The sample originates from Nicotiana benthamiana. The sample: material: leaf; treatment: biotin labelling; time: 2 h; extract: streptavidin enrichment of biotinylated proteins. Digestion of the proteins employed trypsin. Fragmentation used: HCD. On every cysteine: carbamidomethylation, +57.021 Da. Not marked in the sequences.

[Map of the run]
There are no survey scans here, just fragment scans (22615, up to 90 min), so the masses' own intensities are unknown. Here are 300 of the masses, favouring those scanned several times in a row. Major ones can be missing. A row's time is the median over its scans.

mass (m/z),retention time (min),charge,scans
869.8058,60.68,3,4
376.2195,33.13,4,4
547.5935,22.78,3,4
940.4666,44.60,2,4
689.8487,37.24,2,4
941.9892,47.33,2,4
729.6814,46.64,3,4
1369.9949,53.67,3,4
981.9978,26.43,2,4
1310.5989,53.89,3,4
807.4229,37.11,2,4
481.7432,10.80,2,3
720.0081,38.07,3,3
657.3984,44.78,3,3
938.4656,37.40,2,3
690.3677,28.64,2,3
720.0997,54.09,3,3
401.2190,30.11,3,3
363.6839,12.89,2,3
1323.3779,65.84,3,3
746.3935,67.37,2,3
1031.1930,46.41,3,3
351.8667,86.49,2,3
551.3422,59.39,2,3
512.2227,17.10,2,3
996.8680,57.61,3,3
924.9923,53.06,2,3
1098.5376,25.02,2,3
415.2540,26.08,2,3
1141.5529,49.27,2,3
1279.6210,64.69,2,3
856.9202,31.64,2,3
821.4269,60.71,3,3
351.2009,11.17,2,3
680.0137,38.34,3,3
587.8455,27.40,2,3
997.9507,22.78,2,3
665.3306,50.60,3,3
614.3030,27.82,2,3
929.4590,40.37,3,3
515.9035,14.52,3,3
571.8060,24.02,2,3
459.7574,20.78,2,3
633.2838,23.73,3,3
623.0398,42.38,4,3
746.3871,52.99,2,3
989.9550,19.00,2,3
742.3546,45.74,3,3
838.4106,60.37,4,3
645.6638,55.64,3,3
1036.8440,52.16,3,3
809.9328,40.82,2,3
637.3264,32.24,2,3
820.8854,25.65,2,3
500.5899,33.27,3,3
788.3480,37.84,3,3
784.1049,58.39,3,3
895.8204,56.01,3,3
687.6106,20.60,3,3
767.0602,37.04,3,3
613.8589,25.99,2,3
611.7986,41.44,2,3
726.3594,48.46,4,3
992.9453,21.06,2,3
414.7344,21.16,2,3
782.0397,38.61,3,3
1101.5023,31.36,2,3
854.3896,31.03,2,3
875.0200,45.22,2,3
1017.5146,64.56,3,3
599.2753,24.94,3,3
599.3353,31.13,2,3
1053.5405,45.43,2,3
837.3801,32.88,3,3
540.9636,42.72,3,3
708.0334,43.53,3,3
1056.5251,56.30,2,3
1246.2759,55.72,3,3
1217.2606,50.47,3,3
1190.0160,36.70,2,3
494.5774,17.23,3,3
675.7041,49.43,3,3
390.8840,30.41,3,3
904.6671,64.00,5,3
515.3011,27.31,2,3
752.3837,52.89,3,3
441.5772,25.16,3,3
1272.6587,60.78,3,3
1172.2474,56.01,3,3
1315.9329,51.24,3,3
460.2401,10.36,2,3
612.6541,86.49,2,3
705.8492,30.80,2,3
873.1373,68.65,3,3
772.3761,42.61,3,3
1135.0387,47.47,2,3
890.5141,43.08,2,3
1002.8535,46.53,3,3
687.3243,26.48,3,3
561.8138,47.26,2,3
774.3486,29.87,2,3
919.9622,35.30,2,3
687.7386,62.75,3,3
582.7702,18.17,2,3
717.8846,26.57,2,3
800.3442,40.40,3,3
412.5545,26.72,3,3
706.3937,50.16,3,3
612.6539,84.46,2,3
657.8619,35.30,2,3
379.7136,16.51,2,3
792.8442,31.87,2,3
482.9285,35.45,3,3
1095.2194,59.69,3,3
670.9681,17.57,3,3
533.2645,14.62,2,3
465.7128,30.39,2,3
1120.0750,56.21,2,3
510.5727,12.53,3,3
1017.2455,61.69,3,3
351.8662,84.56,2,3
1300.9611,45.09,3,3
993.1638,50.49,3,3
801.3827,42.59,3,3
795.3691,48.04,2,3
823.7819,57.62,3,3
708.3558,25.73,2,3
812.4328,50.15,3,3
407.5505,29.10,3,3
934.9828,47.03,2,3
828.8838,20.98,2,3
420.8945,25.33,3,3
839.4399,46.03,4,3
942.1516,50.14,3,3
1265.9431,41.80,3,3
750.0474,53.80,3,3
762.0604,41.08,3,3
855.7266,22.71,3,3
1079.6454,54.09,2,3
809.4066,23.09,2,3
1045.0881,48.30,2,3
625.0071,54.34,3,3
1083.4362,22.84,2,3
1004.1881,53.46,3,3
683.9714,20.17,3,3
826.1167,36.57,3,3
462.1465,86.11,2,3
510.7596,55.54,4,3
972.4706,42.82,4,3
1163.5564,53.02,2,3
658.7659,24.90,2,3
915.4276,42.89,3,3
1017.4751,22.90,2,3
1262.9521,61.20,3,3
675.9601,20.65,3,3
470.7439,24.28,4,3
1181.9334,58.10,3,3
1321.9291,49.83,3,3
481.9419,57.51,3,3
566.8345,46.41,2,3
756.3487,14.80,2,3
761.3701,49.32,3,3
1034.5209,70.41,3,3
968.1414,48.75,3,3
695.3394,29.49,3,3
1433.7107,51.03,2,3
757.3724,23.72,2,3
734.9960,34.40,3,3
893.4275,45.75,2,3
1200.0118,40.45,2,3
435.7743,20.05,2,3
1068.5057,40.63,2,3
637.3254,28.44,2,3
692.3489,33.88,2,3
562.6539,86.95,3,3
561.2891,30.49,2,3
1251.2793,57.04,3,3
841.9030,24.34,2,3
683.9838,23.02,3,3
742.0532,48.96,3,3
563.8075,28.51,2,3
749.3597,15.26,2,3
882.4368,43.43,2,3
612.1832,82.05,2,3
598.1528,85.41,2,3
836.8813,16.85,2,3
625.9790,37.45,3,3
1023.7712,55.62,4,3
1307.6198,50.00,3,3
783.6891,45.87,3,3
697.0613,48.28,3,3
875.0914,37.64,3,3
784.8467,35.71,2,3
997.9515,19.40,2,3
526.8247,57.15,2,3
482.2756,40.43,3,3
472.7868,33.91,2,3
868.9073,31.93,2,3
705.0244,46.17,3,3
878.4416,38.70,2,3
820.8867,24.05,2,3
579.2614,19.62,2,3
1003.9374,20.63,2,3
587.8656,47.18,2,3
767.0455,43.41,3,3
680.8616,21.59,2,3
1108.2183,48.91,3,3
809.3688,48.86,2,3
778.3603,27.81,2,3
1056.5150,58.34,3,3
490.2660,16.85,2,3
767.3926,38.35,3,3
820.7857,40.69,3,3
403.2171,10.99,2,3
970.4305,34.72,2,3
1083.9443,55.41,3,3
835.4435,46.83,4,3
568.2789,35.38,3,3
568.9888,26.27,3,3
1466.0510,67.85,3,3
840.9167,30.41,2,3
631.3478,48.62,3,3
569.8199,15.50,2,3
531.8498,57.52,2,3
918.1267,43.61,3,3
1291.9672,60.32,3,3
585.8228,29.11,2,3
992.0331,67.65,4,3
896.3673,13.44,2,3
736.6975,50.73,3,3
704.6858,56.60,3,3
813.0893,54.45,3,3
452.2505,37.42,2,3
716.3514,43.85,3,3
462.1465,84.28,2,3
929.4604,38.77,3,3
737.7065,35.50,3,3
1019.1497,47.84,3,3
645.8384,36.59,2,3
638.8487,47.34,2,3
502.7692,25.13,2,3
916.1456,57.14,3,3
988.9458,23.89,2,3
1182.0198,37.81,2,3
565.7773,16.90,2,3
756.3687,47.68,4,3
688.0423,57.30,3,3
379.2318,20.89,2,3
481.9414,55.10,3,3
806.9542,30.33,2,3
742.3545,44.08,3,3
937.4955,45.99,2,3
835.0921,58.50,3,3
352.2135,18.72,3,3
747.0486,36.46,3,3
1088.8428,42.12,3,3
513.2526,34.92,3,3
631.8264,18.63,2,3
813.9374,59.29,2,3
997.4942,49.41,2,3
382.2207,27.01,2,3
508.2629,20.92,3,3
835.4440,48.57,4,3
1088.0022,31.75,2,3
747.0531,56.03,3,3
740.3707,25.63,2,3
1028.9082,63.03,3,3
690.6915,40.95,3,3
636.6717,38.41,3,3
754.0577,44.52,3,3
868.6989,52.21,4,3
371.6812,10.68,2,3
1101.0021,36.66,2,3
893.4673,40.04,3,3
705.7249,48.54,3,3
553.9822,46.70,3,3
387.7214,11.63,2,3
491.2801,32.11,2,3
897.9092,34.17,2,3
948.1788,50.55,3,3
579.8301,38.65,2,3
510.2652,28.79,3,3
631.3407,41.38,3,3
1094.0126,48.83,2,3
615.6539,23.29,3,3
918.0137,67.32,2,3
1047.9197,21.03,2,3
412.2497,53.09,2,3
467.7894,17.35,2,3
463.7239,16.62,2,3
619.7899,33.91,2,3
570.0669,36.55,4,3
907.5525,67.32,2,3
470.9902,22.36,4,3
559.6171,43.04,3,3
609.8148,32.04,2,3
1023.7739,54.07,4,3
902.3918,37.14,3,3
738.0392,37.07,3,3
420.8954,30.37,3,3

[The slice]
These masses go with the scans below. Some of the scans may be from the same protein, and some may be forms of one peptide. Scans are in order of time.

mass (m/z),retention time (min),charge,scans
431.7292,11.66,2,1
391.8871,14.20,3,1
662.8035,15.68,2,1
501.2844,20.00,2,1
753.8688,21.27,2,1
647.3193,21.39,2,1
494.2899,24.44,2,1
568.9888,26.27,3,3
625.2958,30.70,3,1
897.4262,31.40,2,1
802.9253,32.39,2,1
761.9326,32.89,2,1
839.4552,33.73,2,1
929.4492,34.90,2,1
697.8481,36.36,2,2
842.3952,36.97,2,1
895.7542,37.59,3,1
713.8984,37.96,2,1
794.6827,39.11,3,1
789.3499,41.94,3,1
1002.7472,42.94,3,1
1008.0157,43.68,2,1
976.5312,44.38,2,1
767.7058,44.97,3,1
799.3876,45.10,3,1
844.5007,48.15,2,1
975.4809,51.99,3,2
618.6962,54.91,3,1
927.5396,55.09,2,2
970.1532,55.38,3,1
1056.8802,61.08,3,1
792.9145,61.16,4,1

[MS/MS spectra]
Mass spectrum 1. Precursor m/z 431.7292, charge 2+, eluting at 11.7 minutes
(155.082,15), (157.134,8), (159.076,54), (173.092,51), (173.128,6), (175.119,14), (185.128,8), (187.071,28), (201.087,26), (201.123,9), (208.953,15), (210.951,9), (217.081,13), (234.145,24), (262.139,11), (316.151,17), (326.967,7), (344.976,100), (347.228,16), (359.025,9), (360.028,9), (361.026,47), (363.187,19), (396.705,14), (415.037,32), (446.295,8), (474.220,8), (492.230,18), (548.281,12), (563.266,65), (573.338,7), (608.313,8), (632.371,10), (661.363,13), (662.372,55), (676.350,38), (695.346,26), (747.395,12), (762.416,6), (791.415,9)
Best match: AESEVLSK
Confidence: firm
Protein: Uncharacterized protein At1g32220, chloroplastic isoform X1 (LOC104217642, A0A1U7VIT2, Nicotiana sylvestris)
Annotation:
mz,ion
662.372,y6
173.092,a2
201.087,b2
234.145,y2
316.151,internal SEV
347.228,y3
791.415,y7
446.295,y4

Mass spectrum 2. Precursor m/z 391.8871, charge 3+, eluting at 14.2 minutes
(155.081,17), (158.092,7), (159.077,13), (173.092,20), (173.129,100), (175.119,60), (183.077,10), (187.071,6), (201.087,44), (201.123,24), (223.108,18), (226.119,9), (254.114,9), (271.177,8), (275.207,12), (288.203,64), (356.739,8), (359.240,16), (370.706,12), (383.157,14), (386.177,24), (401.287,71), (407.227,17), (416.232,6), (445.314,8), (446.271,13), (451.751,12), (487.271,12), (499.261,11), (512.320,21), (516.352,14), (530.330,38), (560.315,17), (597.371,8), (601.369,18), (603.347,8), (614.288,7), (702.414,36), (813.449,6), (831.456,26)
Best match: SLAAEGEAGIKK
Confidence: firm
Protein: (S)-2-hydroxy-acid oxidase (LOC104245167, A0A1U7YAR6, Nicotiana sylvestris)
Annotation:
mz,ion
173.129,a2
702.414,y7
831.456,y8
201.123,b2
407.227,y8-18(2+)
516.352,y5
451.751,y9(2+)
275.207,y2
487.271,y10(2+)
445.314,y4
416.232,y8(2+)
813.449,y8-18

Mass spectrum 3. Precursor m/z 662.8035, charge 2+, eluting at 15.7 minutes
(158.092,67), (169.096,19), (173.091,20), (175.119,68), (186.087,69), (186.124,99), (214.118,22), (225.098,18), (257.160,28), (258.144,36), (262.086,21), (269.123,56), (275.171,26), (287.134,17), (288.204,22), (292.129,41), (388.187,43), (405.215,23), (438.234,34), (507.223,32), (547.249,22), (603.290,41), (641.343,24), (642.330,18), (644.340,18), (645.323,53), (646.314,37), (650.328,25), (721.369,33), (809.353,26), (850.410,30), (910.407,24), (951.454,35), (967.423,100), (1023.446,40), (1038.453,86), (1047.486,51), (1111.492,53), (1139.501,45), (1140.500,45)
Best match: NVCTEAGM[Oxidation]SAIR
Confidence: firm
Protein: 26S protease regulatory subunit 10B homolog A-like isoform X1 (LOC104219170, A0A1U7VJ51, Nicotiana sylvestris)
Annotation:
mz,ion
186.124,a2
175.119,y1
158.092,y1-17
1111.492,y10
1047.486,y10-64
951.454,y9
721.369,y7
850.410,y8
650.328,y6
214.118,b2
288.204,y2
547.249,y10-18(2+)

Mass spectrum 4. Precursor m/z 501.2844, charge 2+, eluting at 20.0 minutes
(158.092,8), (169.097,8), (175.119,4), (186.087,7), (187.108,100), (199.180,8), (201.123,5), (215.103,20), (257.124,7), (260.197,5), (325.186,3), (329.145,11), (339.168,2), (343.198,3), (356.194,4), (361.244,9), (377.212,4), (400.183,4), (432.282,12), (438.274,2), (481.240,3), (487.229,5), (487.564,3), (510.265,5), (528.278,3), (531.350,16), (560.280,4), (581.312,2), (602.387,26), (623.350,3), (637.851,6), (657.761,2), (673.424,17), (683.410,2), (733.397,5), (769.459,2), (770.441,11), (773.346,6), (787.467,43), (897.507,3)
Best match: DVNAAVATIK
Confidence: firm
Protein: Tubulin alpha chain (TUA6, A0A0S0N5Y9, Nicotiana benthamiana)
Annotation:
mz,ion
187.108,a2
787.467,y8
602.387,y6
215.103,b2
673.424,y7
531.350,y5
432.282,y4
329.145,b3
770.441,y8-17
361.244,y3
158.092,internal NA-28
186.087,internal NA
257.124,internal NAA
260.197,y2
356.194,internal VNAA
400.183,b4
343.198,internal AVAT
769.459,y8-18

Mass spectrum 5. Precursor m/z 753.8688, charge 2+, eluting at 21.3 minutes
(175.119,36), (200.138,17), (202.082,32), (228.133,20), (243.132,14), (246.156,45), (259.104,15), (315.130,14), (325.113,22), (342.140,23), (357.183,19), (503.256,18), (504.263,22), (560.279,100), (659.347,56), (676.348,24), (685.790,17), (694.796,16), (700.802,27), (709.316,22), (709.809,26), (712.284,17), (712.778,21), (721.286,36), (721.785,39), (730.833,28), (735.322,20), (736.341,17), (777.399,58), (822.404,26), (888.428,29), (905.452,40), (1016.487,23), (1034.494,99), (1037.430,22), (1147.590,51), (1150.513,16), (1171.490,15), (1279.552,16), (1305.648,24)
Best match: SNGTLEQTTADLEK
Confidence: firm
Protein: ATP synthase delta chain, chloroplastic (LOC104229705, A0A1U7X2J7, Nicotiana sylvestris)
Annotation:
mz,ion
1034.494,y9
777.399,y7
1147.590,y10
905.452,y8
202.082,b2
888.428,y8-17
676.348,y6
1305.648,y12
1016.487,y9-18
342.140,b4-18
504.263,y4
259.104,b3

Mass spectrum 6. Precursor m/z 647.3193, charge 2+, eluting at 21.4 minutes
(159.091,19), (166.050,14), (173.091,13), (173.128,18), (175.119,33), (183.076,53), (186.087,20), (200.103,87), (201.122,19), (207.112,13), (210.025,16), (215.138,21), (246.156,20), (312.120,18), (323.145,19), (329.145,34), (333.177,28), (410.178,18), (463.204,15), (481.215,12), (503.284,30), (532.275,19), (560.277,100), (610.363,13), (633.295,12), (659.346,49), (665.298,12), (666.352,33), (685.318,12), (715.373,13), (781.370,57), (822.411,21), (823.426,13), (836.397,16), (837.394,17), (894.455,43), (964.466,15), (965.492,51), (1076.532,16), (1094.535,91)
Best match: AQEAIDYGIADK
Confidence: firm
Protein: ATP-dependent Clp protease proteolytic subunit (LOC104211829, A0A1U7UYL2, Nicotiana sylvestris)
Annotation:
mz,ion
1094.535,y10
200.103,b2
781.370,y7
183.076,b2-17
965.492,y9
894.455,y8
329.145,b3
503.284,y5
333.177,y3
312.120,b3-17
1076.532,y10-18

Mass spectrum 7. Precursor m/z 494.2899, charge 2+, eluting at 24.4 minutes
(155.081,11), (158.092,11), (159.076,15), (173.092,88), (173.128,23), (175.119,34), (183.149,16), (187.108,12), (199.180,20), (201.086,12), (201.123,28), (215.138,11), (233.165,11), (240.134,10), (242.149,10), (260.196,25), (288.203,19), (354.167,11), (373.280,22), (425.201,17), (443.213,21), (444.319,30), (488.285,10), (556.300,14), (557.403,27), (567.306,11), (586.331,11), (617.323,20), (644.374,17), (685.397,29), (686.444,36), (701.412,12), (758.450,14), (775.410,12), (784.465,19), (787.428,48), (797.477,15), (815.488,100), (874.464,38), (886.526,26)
Best match: TAEEIALLK
Confidence: firm
Protein: Eukaryotic translation initiation factor 3 subunit L (LOC104230924, A0A1U7X6P0, Nicotiana sylvestris)
Annotation:
mz,ion
815.488,y7
173.092,b2
686.444,y6
444.319,y4
557.403,y5
886.526,y8
260.196,y2
373.280,y3
443.213,internal AEEI
797.477,y7-18
201.086,internal AE
155.081,b2-18

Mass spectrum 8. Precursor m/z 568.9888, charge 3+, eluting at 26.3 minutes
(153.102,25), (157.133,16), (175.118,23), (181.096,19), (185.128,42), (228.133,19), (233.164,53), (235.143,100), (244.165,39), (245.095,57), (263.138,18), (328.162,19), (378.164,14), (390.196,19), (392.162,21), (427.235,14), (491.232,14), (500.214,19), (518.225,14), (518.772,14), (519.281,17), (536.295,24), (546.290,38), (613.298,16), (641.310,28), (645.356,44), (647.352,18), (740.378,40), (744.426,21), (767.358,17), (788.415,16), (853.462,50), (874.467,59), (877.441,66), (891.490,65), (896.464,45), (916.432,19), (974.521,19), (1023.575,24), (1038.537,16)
Best match: IAVQAGAAGIIVSNHGAR
Confidence: tentative
Runners-up: LAVQAGAAGIIVSNHGAR [tentative]
These differ only by I and L, which have the same mass.
Protein: (S)-2-hydroxy-acid oxidase (LOC104245167, A0A1U7YAR6, Nicotiana sylvestris)
Annotation for the first candidate:
mz,ion
853.462,y8
185.128,b2
740.378,y7
641.310,y6
1023.575,y10
175.118,y1
328.162,internal QAGA
647.352,y14(2+)
157.133,a2
427.235,y8(2+)

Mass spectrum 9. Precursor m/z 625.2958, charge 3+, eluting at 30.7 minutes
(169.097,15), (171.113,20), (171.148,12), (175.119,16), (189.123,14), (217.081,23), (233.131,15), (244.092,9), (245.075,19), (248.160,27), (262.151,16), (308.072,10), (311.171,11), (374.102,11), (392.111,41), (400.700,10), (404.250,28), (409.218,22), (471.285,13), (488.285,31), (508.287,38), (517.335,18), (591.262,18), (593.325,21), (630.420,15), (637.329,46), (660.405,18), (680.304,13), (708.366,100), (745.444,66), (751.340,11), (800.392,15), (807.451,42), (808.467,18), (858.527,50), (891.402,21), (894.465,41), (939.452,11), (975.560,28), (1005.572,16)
Best match: AVCM[Oxidation]ISNSTSVAEVFSR
Confidence: firm
Protein: Tubulin alpha chain (TUA6, A0A0S0N5Y9, Nicotiana benthamiana)
Annotation:
mz,ion
708.366,y6
637.329,y5
894.465,y8
508.287,y4
409.218,y3
171.113,b2
591.262,b5
175.119,y1
262.151,y2

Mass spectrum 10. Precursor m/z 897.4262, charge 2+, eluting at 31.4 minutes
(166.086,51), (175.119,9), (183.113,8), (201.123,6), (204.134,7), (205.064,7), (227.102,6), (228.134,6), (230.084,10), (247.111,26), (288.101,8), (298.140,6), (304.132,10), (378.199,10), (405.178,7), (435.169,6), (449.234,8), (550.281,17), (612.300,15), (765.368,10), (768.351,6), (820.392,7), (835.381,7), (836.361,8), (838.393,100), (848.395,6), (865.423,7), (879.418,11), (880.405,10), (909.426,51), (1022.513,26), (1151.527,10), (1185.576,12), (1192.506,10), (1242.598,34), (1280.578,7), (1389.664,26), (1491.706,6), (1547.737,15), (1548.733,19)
Best match: VM[Oxidation]GTFGYLAPEYASSGK
Confidence: firm
Protein: non-specific serine/threonine protein kinase (LOC104248054, A0A1U7YTK7, Nicotiana sylvestris)
Annotation:
mz,ion
838.393,y8
909.426,y9
1242.598,y12
1389.664,y13
1022.513,y10
247.111,b2
1548.733,y15 M+1
1547.737,y15
612.300,y6
1185.576,y11
765.368,y15-18(2+)
378.199,y4
304.132,b3
183.113,b2-64
449.234,y5
205.064,internal M[Oxidation]G
405.178,b4
865.423,precursor-64(2+)
204.134,y2
298.140,internal APE
227.102,internal PE

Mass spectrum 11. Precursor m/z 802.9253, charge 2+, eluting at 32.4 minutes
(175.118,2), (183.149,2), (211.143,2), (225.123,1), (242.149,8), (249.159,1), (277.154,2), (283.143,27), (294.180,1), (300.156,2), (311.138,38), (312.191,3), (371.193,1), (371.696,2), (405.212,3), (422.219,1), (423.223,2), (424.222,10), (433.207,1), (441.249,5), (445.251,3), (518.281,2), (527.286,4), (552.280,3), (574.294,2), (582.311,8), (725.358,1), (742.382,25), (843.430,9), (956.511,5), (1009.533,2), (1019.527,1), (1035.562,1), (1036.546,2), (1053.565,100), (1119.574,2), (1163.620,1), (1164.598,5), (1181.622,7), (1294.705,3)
Best match: FYLQPLTPAEAAQR
Confidence: firm
Protein: 16 kDa subunit of oxygen evolving system of photosystem II (LOC104238927, A0A1U7XQ53, Nicotiana sylvestris)
Annotation:
mz,ion
1053.565,y10
311.138,b2
283.143,a2
742.382,y7
424.222,b3
843.430,y8
582.311,y11-18(2+)
242.149,internal LQ
1181.622,y11
1164.598,y11-17
956.511,y9
527.286,y10(2+)
1294.705,y12
405.212,internal YLQ
312.191,internal PLT
552.280,b4
445.251,y4
211.143,internal PL
371.696,y7(2+)
175.118,y1
277.154,internal YL
1036.546,y10-17
574.294,y5
183.149,internal PL-28
518.281,y10-18(2+)
249.159,internal YL-28
422.219,y8(2+)
294.180,internal PLT-18
1035.562,y10-18
1163.620,y11-18
725.358,y7-17

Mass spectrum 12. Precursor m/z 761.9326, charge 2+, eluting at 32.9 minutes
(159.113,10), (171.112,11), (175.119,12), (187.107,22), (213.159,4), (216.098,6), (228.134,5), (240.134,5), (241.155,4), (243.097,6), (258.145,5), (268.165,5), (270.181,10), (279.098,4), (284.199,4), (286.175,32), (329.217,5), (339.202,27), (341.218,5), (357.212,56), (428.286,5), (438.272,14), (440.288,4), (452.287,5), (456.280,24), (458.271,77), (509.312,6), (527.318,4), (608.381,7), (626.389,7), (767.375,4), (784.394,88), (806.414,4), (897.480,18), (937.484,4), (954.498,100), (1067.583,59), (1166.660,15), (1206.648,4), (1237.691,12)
Best match: SVVAVIGLPNDPSVR
Confidence: firm
Protein: Phosphinothricin acetyltransferase (pat, W6KBN7, Nicotiana benthamiana)
Annotation:
mz,ion
954.498,y9
784.394,y7
458.271,y4
1067.583,y10
357.212,b4
286.175,b3
339.202,b4-18
456.280,b5
187.107,b2
897.480,y8
1166.660,y11
438.272,b5-18
175.119,y1
1237.691,y12
171.112,internal VA
270.181,internal VVA
159.113,a2
608.381,b7-18
626.389,b7
329.217,a4
428.286,a5
341.218,internal AVIG
268.165,b3-18
213.159,internal VI
767.375,y7-17
284.199,internal AVI

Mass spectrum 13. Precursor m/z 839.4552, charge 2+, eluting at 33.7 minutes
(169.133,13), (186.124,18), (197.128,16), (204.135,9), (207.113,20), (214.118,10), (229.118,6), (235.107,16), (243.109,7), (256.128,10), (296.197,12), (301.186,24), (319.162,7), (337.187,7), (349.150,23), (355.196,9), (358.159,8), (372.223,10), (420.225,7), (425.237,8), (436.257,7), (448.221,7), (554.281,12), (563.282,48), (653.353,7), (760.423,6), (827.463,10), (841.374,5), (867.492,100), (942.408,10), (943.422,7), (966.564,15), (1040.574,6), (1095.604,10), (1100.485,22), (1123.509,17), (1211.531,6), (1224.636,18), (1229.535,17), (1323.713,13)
Best match: SAPVVEEVPPLLEGGGK
Confidence: firm
Protein: Villin-3-like (LOC104245759, A0A1U7YCN8, Nicotiana sylvestris)
Annotation:
mz,ion
867.492,y9
186.124,y2-18
1224.636,y12
966.564,y10
1323.713,y13
554.281,internal PVVEE
296.197,internal PVV
256.128,b3
1095.604,y11
355.196,b4
204.135,y2
425.237,internal PVVE
358.159,internal VEE
653.353,y13-18(2+)
337.187,b4-18
436.257,b5-18
760.423,y15(2+)

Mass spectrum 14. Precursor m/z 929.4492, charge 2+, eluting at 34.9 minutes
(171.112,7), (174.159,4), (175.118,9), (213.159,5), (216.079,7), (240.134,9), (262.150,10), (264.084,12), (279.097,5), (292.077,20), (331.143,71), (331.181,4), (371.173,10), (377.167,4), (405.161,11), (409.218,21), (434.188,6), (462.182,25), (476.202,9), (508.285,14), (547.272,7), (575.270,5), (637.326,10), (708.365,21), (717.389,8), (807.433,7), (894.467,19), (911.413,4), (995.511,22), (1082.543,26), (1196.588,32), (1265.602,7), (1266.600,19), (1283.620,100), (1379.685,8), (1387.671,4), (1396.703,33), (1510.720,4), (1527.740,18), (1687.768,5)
Relative to scan 9, this peptide measures about 15.98 Da lighter. Recurring here: that scan's b2, y1, y2, y3, y4, y5, y6 and y8. Shifted by that mass: scan 9's b5 to 575.270.
Best match: AVCMISNSTSVAEVFSR
Confidence: firm
Protein: Tubulin alpha chain (TUA6, A0A0S0N5Y9, Nicotiana benthamiana)
Annotation:
mz,ion
1283.620,y12
331.143,b3
1396.703,y13
1196.588,y11
1082.543,y10
462.182,b4
995.511,y9
409.218,y3
708.365,y6
292.077,internal CM
894.467,y8
1266.600,y12-17
1527.740,y14
508.285,y4
264.084,internal CM-28
405.161,internal CMI
262.150,y2
637.326,y5
175.118,y1
1379.685,y13-17
171.112,b2
547.272,a5
807.433,y7
1265.602,y12-18
434.188,a4
575.270,b5
1687.768,y15
1510.720,y14-17

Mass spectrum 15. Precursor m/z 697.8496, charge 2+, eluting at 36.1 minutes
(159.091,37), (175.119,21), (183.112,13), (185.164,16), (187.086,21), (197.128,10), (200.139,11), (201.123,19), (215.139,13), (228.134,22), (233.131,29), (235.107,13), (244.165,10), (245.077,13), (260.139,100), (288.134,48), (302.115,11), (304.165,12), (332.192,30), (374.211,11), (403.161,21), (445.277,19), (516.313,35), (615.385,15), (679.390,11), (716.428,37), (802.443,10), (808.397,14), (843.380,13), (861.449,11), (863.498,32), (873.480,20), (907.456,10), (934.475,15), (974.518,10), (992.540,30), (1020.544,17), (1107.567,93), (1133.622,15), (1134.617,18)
Best match: TWDEFTVALGQK
Confidence: firm
Protein: proline--tRNA ligase (LOC104226125, A0A1U7WCD8, Nicotiana sylvestris)
Annotation:
mz,ion
260.139,a2
1107.567,y10
288.134,b2
159.091,imm(W)
716.428,y7
516.313,y5
863.498,y8
992.540,y9
332.192,y3
403.161,b3
201.123,internal TV
445.277,y4
615.385,y6
183.112,internal TV-18
245.077,internal DE
302.115,internal WD

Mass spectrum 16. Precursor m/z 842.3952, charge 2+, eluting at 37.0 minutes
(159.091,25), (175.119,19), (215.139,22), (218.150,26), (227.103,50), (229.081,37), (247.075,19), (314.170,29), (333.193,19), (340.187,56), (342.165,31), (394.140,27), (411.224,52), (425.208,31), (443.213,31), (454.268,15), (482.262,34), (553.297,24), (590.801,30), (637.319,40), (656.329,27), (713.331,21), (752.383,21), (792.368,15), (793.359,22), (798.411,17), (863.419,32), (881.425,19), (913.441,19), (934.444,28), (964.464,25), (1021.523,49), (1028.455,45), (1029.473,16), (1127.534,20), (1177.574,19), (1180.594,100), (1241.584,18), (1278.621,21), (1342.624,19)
Best match: [Acetyl]-GEITNVM[Oxidation]EYEEIAK
Confidence: firm
Protein: a variant or close relative of (S)-2-hydroxy-acid oxidase (LOC104245167, A0A1U7YAR6, Nicotiana sylvestris)
Annotation:
mz,ion
1028.455,y8
229.081,b2
863.419,y7-18
342.165,b3
425.208,b4-18
443.213,b4
314.170,a3
656.329,b6
218.150,y2
964.464,y8-64
752.383,y6
1278.621,y11-64
1127.534,y9
1177.574,y10-64
881.425,y7
1342.624,y11
1241.584,y10

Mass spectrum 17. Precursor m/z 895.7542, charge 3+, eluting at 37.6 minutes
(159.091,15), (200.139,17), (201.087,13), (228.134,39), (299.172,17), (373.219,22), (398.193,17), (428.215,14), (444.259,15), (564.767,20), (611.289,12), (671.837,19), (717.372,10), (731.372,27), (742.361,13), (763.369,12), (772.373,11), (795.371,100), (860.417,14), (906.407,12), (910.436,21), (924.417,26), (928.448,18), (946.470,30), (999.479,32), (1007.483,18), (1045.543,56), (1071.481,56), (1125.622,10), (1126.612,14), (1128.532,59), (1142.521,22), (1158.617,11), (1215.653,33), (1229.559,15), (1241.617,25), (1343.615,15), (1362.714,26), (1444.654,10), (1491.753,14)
Best match: AYHEQLSVAEITNSAFEPSSMM[Oxidation]VK
Confidence: tentative
Runners-up: AYHEQLSVAEITNSAFEPSSM[Oxidation]MVK [speculative]
The peaks do not settle the modification site.
Protein: Tubulin alpha chain (TUA6, A0A0S0N5Y9, Nicotiana benthamiana)
Annotation for the first candidate:
mz,ion
795.371,y7
1128.532,b10
1071.481,y9
999.479,b9
731.372,y7-64
924.417,y8
1241.617,b11
1142.521,y10
910.436,b8-18
564.767,b10(2+)
671.837,b12(2+)
928.448,b8
1007.483,y9-64
398.193,y7(2+)
1343.615,y12
1229.559,y11
860.417,y8-64
201.087,internal AE
742.361,b6
906.407,y8-18
611.289,y5
763.369,b14-18(2+)
772.373,b14(2+)
1444.654,y13

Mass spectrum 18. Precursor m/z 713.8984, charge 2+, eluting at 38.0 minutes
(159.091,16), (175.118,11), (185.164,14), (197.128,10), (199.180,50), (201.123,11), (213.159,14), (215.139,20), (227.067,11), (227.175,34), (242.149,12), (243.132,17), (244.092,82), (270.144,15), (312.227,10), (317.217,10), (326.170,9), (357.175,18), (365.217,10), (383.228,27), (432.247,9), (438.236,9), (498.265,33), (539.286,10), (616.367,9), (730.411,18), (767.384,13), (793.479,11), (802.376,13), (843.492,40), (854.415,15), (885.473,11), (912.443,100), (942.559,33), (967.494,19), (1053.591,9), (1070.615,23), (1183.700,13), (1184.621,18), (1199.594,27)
Best match: DQLQVLNALDVAK
Confidence: firm
Protein: Inorganic phosphate transporter 1-4-like (LOC104216802, A0A1U7VJX8, Nicotiana sylvestris)
Annotation:
mz,ion
244.092,b2
843.492,y8
942.559,y9
1070.615,y10
730.411,y7
357.175,b3
1183.700,y11
227.067,b2-17
201.123,y2-17
317.217,y3
432.247,y4
1053.591,y10-17
616.367,y6

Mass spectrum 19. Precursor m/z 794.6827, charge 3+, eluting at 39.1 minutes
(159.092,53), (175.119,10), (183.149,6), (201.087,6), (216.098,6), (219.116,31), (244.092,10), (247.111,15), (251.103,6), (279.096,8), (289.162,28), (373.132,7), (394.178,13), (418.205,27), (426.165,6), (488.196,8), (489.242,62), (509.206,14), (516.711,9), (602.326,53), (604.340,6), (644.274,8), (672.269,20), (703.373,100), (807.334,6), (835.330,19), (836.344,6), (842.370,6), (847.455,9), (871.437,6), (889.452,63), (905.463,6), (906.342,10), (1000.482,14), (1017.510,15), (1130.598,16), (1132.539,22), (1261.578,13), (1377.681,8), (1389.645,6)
Best match: M[Oxidation]VFDYYASGAEDQWTLAENR
Confidence: firm
Protein: (S)-2-hydroxy-acid oxidase (LOC104245167, A0A1U7YAR6, Nicotiana sylvestris)
Annotation:
mz,ion
703.373,y6
889.452,y7
489.242,y4
159.092,imm(W)
602.326,y5
219.116,a2
289.162,y2
418.205,y3
1132.539,y9
672.269,b5
835.330,b6
1017.510,y8
247.111,b2
509.206,b4
1000.482,y8-17
1261.578,y10
394.178,b3
244.092,internal DQ
175.119,y1
644.274,a5
279.096,internal DY
373.132,internal EDQ
201.087,internal AE
871.437,y7-18
426.165,internal FDY
1389.645,y12
216.098,internal ASG
842.370,b7-64
807.334,a6
251.103,internal DY-28

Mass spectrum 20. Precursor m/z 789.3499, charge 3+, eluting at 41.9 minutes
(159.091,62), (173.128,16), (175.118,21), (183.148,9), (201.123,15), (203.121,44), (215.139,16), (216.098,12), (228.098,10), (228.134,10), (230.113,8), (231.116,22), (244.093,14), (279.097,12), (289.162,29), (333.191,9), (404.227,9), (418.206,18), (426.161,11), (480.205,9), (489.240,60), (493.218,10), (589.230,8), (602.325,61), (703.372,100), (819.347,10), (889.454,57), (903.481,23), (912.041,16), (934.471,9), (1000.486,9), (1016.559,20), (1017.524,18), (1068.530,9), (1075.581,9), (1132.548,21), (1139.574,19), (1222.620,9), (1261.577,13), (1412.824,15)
Against scan 19, this peptide measures about 16.00 Da lighter. Shared peaks include that scan's y3, y4, y5, y6, y7, y8, y9 and y10. Moved by the same mass: scan 19's b2 to 231.116, b4 to 493.218, b6 to 819.347.
Best match: MVFDYYASGAEDQWTLAENR
Confidence: firm
Protein: (S)-2-hydroxy-acid oxidase (LOC104245167, A0A1U7YAR6, Nicotiana sylvestris)
Annotation:
mz,ion
703.372,y6
159.091,imm(W)
602.325,y5
489.240,y4
889.454,y7
203.121,a2
289.162,y2
231.116,b2
175.118,y1
1132.548,y9
418.206,y3
1017.524,y8
215.139,internal TL
244.093,internal DQ
1261.577,y10
216.098,internal ASG
279.097,internal DY
493.218,b4
819.347,b6
1000.486,y8-17
589.230,internal FDYY

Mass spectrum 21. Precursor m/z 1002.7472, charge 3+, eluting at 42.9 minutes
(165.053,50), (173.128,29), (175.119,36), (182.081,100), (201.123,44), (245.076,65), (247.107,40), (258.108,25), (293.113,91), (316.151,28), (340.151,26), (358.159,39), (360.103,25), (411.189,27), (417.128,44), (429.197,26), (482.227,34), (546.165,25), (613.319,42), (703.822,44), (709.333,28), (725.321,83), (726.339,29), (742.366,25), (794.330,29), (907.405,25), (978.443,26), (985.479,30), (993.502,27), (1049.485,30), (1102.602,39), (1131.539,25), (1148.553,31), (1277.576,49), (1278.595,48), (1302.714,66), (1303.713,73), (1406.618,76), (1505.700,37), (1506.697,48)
Best match: EDLAALEKDYEEVGAEGVDDEEDGDEY via the M+2 peak
Confidence: good
Protein: a variant or close relative of Tubulin alpha chain (TUA6, A0A0S0N5Y9, Nicotiana benthamiana)
Annotation:
mz,ion
182.081,y1
293.113,y2-18
1406.618,b12
245.076,b2
1277.576,b11
1506.697,b13 M+1
417.128,internal EDGD
703.822,b12(2+)
613.319,b6
358.159,b3
1505.700,b13
482.227,b5-18
1148.553,b10
985.479,b9
411.189,b4-18
429.197,b4
340.151,b3-18
360.103,internal DDE
1131.539,b10-17
742.366,b7
258.108,internal GAE

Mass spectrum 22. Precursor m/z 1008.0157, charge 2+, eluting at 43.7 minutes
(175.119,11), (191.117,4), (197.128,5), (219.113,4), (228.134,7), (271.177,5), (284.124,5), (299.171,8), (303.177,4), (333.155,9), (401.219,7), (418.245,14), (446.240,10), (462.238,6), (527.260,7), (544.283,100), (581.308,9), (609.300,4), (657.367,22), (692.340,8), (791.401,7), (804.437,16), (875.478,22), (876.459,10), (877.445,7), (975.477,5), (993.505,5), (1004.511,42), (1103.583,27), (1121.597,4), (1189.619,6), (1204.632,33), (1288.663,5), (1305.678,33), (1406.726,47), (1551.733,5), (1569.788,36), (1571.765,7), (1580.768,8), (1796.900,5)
Best match: FAGGLYTTTVEAFIPNTGR
Confidence: firm
Protein: proline--tRNA ligase (LOC104226125, A0A1U7WCD8, Nicotiana sylvestris)
Annotation:
mz,ion
544.283,y5
1406.726,y13
1004.511,y9
1569.788,y14
1204.632,y11
1305.678,y12
1103.583,y10
875.478,y8
657.367,y6
804.437,y7
418.245,a5
175.119,y1
446.240,b5
333.155,b4
581.308,a6
299.171,internal AGGL
692.340,b7-18
228.134,internal GGL
527.260,y5-17
1796.900,y17
993.505,b10-18
1288.663,y12-17
191.117,a2
219.113,b2
609.300,b6

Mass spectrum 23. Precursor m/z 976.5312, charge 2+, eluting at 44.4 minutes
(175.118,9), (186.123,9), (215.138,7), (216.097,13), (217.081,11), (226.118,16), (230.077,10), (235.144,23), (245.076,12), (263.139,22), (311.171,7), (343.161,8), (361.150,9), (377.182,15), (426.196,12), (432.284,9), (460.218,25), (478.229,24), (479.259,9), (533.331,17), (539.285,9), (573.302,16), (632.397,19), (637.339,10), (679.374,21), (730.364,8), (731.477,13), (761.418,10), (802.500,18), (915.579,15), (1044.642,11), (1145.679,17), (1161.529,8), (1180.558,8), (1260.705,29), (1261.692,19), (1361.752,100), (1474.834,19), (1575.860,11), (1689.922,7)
Best match: VYNTLTDTELAVVTSVVK
Confidence: firm
Protein: ATP synthase delta chain, chloroplastic (LOC104229705, A0A1U7X2J7, Nicotiana sylvestris)
Annotation:
mz,ion
1361.752,y13
1260.705,y12
460.218,b4-18
478.229,b4
235.144,a2
263.139,b2
1474.834,y14
632.397,y6
802.500,y8
1145.679,y11
533.331,y5
573.302,b5-18
377.182,b3
915.579,y9
216.097,internal NT
1044.642,y10
217.081,internal TD
432.284,y4
1689.922,y16
215.138,internal TL

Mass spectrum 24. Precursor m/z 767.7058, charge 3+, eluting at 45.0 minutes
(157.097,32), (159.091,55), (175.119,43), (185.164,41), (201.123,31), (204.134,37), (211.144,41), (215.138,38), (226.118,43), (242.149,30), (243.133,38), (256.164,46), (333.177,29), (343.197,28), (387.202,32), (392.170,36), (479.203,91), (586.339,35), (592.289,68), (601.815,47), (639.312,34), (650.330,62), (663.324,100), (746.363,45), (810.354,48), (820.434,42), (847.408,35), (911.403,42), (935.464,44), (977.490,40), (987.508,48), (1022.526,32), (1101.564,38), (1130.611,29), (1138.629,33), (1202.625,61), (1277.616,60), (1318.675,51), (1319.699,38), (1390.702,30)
Best match: VLQM[Oxidation]LRDEFELTM[Oxidation]ALSGCR
Confidence: good
Protein: (S)-2-hydroxy-acid oxidase (LOC104245167, A0A1U7YAR6, Nicotiana sylvestris)
Annotation:
mz,ion
663.324,y6
479.203,y4
592.289,y5
1277.616,b10
810.354,y7
746.363,y7-64
175.119,y1
911.403,y8
185.164,a2
392.170,y3
847.408,y8-64
639.312,b10(2+)
1390.702,b11

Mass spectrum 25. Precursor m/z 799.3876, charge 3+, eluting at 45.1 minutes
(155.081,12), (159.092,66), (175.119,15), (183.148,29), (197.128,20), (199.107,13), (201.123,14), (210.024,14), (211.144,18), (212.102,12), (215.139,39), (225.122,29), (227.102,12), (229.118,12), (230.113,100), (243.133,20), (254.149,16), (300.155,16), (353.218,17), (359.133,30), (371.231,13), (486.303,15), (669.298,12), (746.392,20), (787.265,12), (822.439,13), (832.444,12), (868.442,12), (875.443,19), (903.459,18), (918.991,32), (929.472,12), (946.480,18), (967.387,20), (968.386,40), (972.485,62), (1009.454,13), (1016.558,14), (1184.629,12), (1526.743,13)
Best match: FLQM[Oxidation]SDDNPFVIPEMEPTLR via the M+1 peak
Confidence: good
Protein: 2-oxoglutarate dehydrogenase, mitochondrial (LOC104244628, A0A1U7YGN8, Nicotiana sylvestris)
Annotation:
mz,ion
972.485,y8
968.386,b8 M+1
746.392,y6
967.387,b8
875.443,y7
175.119,y1
486.303,y4
1184.629,y10

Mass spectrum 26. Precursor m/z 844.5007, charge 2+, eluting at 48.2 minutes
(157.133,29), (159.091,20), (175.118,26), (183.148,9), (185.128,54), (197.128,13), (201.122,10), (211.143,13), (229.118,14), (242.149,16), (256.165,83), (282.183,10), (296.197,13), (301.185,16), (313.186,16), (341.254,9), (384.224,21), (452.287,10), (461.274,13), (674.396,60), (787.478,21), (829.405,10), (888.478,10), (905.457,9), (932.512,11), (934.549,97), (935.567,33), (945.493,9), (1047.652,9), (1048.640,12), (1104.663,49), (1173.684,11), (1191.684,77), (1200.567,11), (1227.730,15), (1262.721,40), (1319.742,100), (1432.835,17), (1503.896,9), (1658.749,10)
Best match: ALALGASGIFIGRPVVF
Confidence: firm
Protein: (S)-2-hydroxy-acid oxidase (LOC104245167, A0A1U7YAR6, Nicotiana sylvestris)
Annotation:
mz,ion
1319.742,y13
934.549,y8
256.165,b3
1191.684,y11
674.396,y6
185.128,b2
1104.663,y10
1262.721,y12
157.133,a2
787.478,y7
1432.835,y14
313.186,internal ALGA
242.149,internal ALG
1227.730,b13
461.274,y4
296.197,internal PVV
197.128,internal PV
1173.684,y11-18

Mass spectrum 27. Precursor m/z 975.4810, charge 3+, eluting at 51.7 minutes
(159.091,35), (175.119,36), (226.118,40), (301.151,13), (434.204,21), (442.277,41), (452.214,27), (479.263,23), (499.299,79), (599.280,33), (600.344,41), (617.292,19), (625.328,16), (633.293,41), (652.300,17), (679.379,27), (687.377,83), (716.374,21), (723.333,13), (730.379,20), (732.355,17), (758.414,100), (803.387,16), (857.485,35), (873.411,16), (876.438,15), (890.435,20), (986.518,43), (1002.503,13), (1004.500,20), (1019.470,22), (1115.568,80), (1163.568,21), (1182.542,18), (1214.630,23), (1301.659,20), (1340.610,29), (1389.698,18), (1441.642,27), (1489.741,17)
Best match: AASAAGTIM[Oxidation]TLSSWATSSVEEVASTGPGIR
Confidence: good
Protein: (S)-2-hydroxy-acid oxidase (LOC104245167, A0A1U7YAR6, Nicotiana sylvestris)
Annotation:
mz,ion
758.414,y8
687.377,y7
1115.568,y11
499.299,y5
986.518,y10
600.344,y6
442.277,y4
175.119,y1
857.485,y9
159.091,imm(W)
1214.630,y12
1301.659,y13
1004.500,b11
1489.741,y15
873.411,b10-18
625.328,b8-18
301.151,b4

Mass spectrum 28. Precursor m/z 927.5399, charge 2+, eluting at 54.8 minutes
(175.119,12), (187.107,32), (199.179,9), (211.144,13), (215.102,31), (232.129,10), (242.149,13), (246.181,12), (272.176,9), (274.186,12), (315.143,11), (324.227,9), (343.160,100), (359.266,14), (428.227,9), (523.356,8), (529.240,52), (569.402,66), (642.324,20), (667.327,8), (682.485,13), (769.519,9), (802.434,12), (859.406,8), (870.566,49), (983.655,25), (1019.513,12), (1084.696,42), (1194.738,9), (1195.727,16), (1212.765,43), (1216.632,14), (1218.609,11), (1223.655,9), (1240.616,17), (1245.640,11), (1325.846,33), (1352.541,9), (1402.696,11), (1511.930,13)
Best match: DVQWLQTITSLPILVK
Confidence: firm
Protein: (S)-2-hydroxy-acid oxidase (LOC104245167, A0A1U7YAR6, Nicotiana sylvestris)
Annotation:
mz,ion
343.160,b3
569.402,y5
529.240,b4
870.566,y8
1212.765,y11
1084.696,y10
1325.846,y12
187.107,a2
215.102,b2
983.655,y9
642.324,b5
1195.727,y11-17
359.266,y3
242.149,internal LQ
682.485,y6
1511.930,y13
211.144,internal LP
246.181,y2
315.143,internal QW
769.519,y7
324.227,internal LPI
1194.738,y11-18
428.227,internal QWL

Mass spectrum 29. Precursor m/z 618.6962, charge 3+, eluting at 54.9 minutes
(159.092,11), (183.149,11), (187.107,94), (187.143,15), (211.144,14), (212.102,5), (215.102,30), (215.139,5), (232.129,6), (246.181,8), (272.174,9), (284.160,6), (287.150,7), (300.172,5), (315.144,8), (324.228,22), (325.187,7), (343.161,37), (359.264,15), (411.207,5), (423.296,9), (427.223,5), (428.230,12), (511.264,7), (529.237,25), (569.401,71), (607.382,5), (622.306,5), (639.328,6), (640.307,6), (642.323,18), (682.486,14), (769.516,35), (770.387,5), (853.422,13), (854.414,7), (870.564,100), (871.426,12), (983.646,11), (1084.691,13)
The same neutral mass as scan 28, at another charge and at about the same time. Shared peaks include scan 28's y2, y3, y5, y6, y7, y8, y9 and y10.
Best match: DVQWLQTITSLPILVK
Confidence: firm
Protein: (S)-2-hydroxy-acid oxidase (LOC104245167, A0A1U7YAR6, Nicotiana sylvestris)
Annotation:
mz,ion
870.564,y8
187.107,a2
569.401,y5
343.161,b3
769.516,y7
215.102,b2
529.237,b4
324.228,internal LPI
642.323,b5
359.264,y3
187.143,internal TI-28
211.144,internal LP
682.486,y6
1084.691,y10
853.422,b7-18
428.230,internal QWL
871.426,b7
183.149,internal LP-28
159.092,imm(W)
983.646,y9
272.174,internal WL-28
423.296,internal PILV
246.181,y2
315.144,internal QW
287.150,internal QW-28
215.139,internal TI
770.387,b6
300.172,internal WL

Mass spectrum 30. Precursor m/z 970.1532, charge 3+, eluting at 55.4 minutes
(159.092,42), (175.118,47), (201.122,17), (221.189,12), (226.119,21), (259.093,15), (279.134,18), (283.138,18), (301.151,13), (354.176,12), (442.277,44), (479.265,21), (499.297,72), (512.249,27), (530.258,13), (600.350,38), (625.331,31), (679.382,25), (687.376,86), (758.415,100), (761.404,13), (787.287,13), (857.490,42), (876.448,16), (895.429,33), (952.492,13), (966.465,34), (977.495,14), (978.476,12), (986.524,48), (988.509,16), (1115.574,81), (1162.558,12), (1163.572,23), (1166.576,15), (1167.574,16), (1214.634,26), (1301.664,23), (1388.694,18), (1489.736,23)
Relative to scan 27, this peptide measures about 15.98 Da lighter. The peaks in common include scan 27's y7, y8, y9, y10, y11, y12, y13 and y15. Shifted by that mass: that scan's b11 to 988.509.
Best match: AASAAGTIMTLSSWATSSVEEVASTGPGIR
Confidence: firm
Protein: (S)-2-hydroxy-acid oxidase (LOC104245167, A0A1U7YAR6, Nicotiana sylvestris)
Annotation:
mz,ion
758.415,y8
687.376,y7
1115.574,y11
499.297,y5
986.524,y10
175.118,y1
442.277,y4
857.490,y9
159.092,imm(W)
600.350,y6
625.331,b8-18
512.249,b7-18
1214.634,y12
1489.736,y15
1301.664,y13
283.138,b4-18
1388.694,y14
201.122,internal LS
988.509,b11
259.093,internal EE
530.258,b7
301.151,b4
354.176,b5-18
1162.558,b13

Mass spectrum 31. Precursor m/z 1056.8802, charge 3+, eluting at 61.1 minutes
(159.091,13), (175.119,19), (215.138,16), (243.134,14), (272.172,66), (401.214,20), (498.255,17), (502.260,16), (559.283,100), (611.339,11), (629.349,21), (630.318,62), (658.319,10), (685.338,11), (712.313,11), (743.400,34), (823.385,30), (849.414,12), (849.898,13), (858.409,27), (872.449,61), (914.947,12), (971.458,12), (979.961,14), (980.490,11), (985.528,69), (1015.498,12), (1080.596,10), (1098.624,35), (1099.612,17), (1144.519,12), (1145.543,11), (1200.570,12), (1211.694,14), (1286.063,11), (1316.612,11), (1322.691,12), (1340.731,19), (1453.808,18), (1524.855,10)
Best match: TLTEALNSGQEATAQEALELLIELAGTEPR
Confidence: firm
Protein: Uncharacterized protein LOC107773903 (LOC107773903, A0AC58TJC0, Nicotiana tabacum)
Annotation:
mz,ion
559.283,y5
985.528,y9
272.172,y2
630.318,y6
872.449,y8
1098.624,y10
743.400,b7
629.349,b6
401.214,y3
175.119,y1
1340.731,y12
1453.808,y13
498.255,b5-18
502.260,y4
215.138,b2
243.134,internal LE
1211.694,y11
1015.498,b10
611.339,b6-18
1316.612,b13
1524.855,y14
1080.596,y10-18

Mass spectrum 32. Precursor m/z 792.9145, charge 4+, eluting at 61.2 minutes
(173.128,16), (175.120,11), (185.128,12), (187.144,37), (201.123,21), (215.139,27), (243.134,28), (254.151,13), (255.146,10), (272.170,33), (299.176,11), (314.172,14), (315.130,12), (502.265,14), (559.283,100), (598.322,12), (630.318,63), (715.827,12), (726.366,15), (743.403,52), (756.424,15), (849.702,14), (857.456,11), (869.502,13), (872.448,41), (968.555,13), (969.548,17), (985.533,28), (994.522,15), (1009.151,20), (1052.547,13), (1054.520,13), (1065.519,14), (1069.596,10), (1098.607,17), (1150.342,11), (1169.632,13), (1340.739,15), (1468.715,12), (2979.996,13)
Same neutral mass as scan 31, at another charge and at about the same time. The peaks in common include that scan's y2, y4, y5, y6, y8, y9, y10 and y12.
Best match: TLTEALNSGQEATAQEALELLIELAGTEPR
Confidence: good
Protein: Uncharacterized protein LOC107773903 (LOC107773903, A0AC58TJC0, Nicotiana tabacum)
Annotation:
mz,ion
559.283,y5
630.318,y6
743.403,b7
872.448,y8
187.144,a2
272.170,y2
985.533,y9
243.134,internal LE
215.139,b2
1098.607,y10
1340.739,y12
726.366,b7-17
502.265,y4
314.172,internal EAL
185.128,internal AL
315.130,internal GQE
175.120,y1
255.146,y2-17

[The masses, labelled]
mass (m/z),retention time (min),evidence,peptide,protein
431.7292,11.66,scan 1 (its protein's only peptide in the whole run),AESEVLSK,"Uncharacterized protein At1g32220, chloroplastic isoform X1 (A0A1U7VIT2) (rests on one peptide)"
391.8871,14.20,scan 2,SLAAEGEAGIKK,(S)-2-hydroxy-acid oxidase (A0A1U7YAR6)
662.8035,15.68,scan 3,NVCTEAGM[Oxidation]SAIR,26S protease regulatory subunit 10B homolog A-like isoform X1 (A0A1U7VJ51)
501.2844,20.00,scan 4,DVNAAVATIK,TUA6
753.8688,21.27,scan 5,SNGTLEQTTADLEK,"ATP synthase delta chain, chloroplastic (A0A1U7X2J7)"
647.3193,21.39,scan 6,AQEAIDYGIADK,ATP-dependent Clp protease proteolytic subunit (A0A1U7UYL2)
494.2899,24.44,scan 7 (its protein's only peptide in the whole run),TAEEIALLK,Eukaryotic translation initiation factor 3 subunit L (A0A1U7X6P0) (rests on one peptide)
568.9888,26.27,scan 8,IAVQAGAAGIIVSNHGAR (I or L uncertain),(S)-2-hydroxy-acid oxidase (A0A1U7YAR6)
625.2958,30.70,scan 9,AVCM[Oxidation]ISNSTSVAEVFSR,TUA6
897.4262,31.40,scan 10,VM[Oxidation]GTFGYLAPEYASSGK,non-specific serine/threonine protein kinase (A0A1U7YTK7)
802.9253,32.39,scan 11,FYLQPLTPAEAAQR,16 kDa subunit of oxygen evolving system of photosystem II (A0A1U7XQ53)
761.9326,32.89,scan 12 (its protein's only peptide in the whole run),SVVAVIGLPNDPSVR,pat (rests on one peptide)
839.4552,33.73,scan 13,SAPVVEEVPPLLEGGGK,Villin-3-like (A0A1U7YCN8)
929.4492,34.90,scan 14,AVCMISNSTSVAEVFSR,TUA6
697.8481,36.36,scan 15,TWDEFTVALGQK,proline--tRNA ligase (A0A1U7WCD8)
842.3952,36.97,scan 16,[Acetyl]-GEITNVM[Oxidation]EYEEIAK,a variant or close relative of (S)-2-hydroxy-acid oxidase (A0A1U7YAR6)
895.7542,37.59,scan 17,AYHEQLSVAEITNSAFEPSSMM[Oxidation]VK (site uncertain),TUA6
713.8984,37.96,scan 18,DQLQVLNALDVAK,Inorganic phosphate transporter 1-4-like (A0A1U7VJX8)
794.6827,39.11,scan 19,M[Oxidation]VFDYYASGAEDQWTLAENR,(S)-2-hydroxy-acid oxidase (A0A1U7YAR6)
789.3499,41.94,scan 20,MVFDYYASGAEDQWTLAENR,(S)-2-hydroxy-acid oxidase (A0A1U7YAR6)
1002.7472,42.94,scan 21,EDLAALEKDYEEVGAEGVDDEEDGDEY via the M+2 peak,a variant or close relative of TUA6
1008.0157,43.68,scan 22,FAGGLYTTTVEAFIPNTGR,proline--tRNA ligase (A0A1U7WCD8)
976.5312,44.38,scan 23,VYNTLTDTELAVVTSVVK,"ATP synthase delta chain, chloroplastic (A0A1U7X2J7)"
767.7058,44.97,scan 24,VLQM[Oxidation]LRDEFELTM[Oxidation]ALSGCR,(S)-2-hydroxy-acid oxidase (A0A1U7YAR6)
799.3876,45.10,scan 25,FLQM[Oxidation]SDDNPFVIPEMEPTLR via the M+1 peak,"2-oxoglutarate dehydrogenase, mitochondrial (A0A1U7YGN8)"
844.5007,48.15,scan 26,ALALGASGIFIGRPVVF,(S)-2-hydroxy-acid oxidase (A0A1U7YAR6)
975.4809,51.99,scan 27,AASAAGTIM[Oxidation]TLSSWATSSVEEVASTGPGIR,(S)-2-hydroxy-acid oxidase (A0A1U7YAR6)
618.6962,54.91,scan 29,DVQWLQTITSLPILVK,(S)-2-hydroxy-acid oxidase (A0A1U7YAR6)
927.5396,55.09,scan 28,DVQWLQTITSLPILVK,(S)-2-hydroxy-acid oxidase (A0A1U7YAR6)
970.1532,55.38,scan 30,AASAAGTIMTLSSWATSSVEEVASTGPGIR,(S)-2-hydroxy-acid oxidase (A0A1U7YAR6)
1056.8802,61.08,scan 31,TLTEALNSGQEATAQEALELLIELAGTEPR,Uncharacterized protein LOC107773903 (A0AC58TJC0)
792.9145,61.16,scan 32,TLTEALNSGQEATAQEALELLIELAGTEPR,Uncharacterized protein LOC107773903 (A0AC58TJC0)

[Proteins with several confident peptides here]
- Scans 2, 8, 16, 19, 20, 24, 26, 27, 28, 29 and 30: 8 peptides of (S)-2-hydroxy-acid oxidase (LOC104245167, A0A1U7YAR6, Nicotiana sylvestris) or of its close relatives.
- Scans 4, 9, 14, 17 and 21: 4 peptides of Tubulin alpha chain (TUA6, A0A0S0N5Y9, Nicotiana benthamiana) or of its close relatives.
- Scans 5 and 23: 2 peptides of ATP synthase delta chain, chloroplastic (LOC104229705, A0A1U7X2J7, Nicotiana sylvestris). These scans cover residues 79-92 and 159-176 of its 248 residues.
- Scans 15 and 22: 2 peptides of proline--tRNA ligase (LOC104226125, A0A1U7WCD8, Nicotiana sylvestris). These scans cover residues 236-254 and 443-454 of its 517 residues.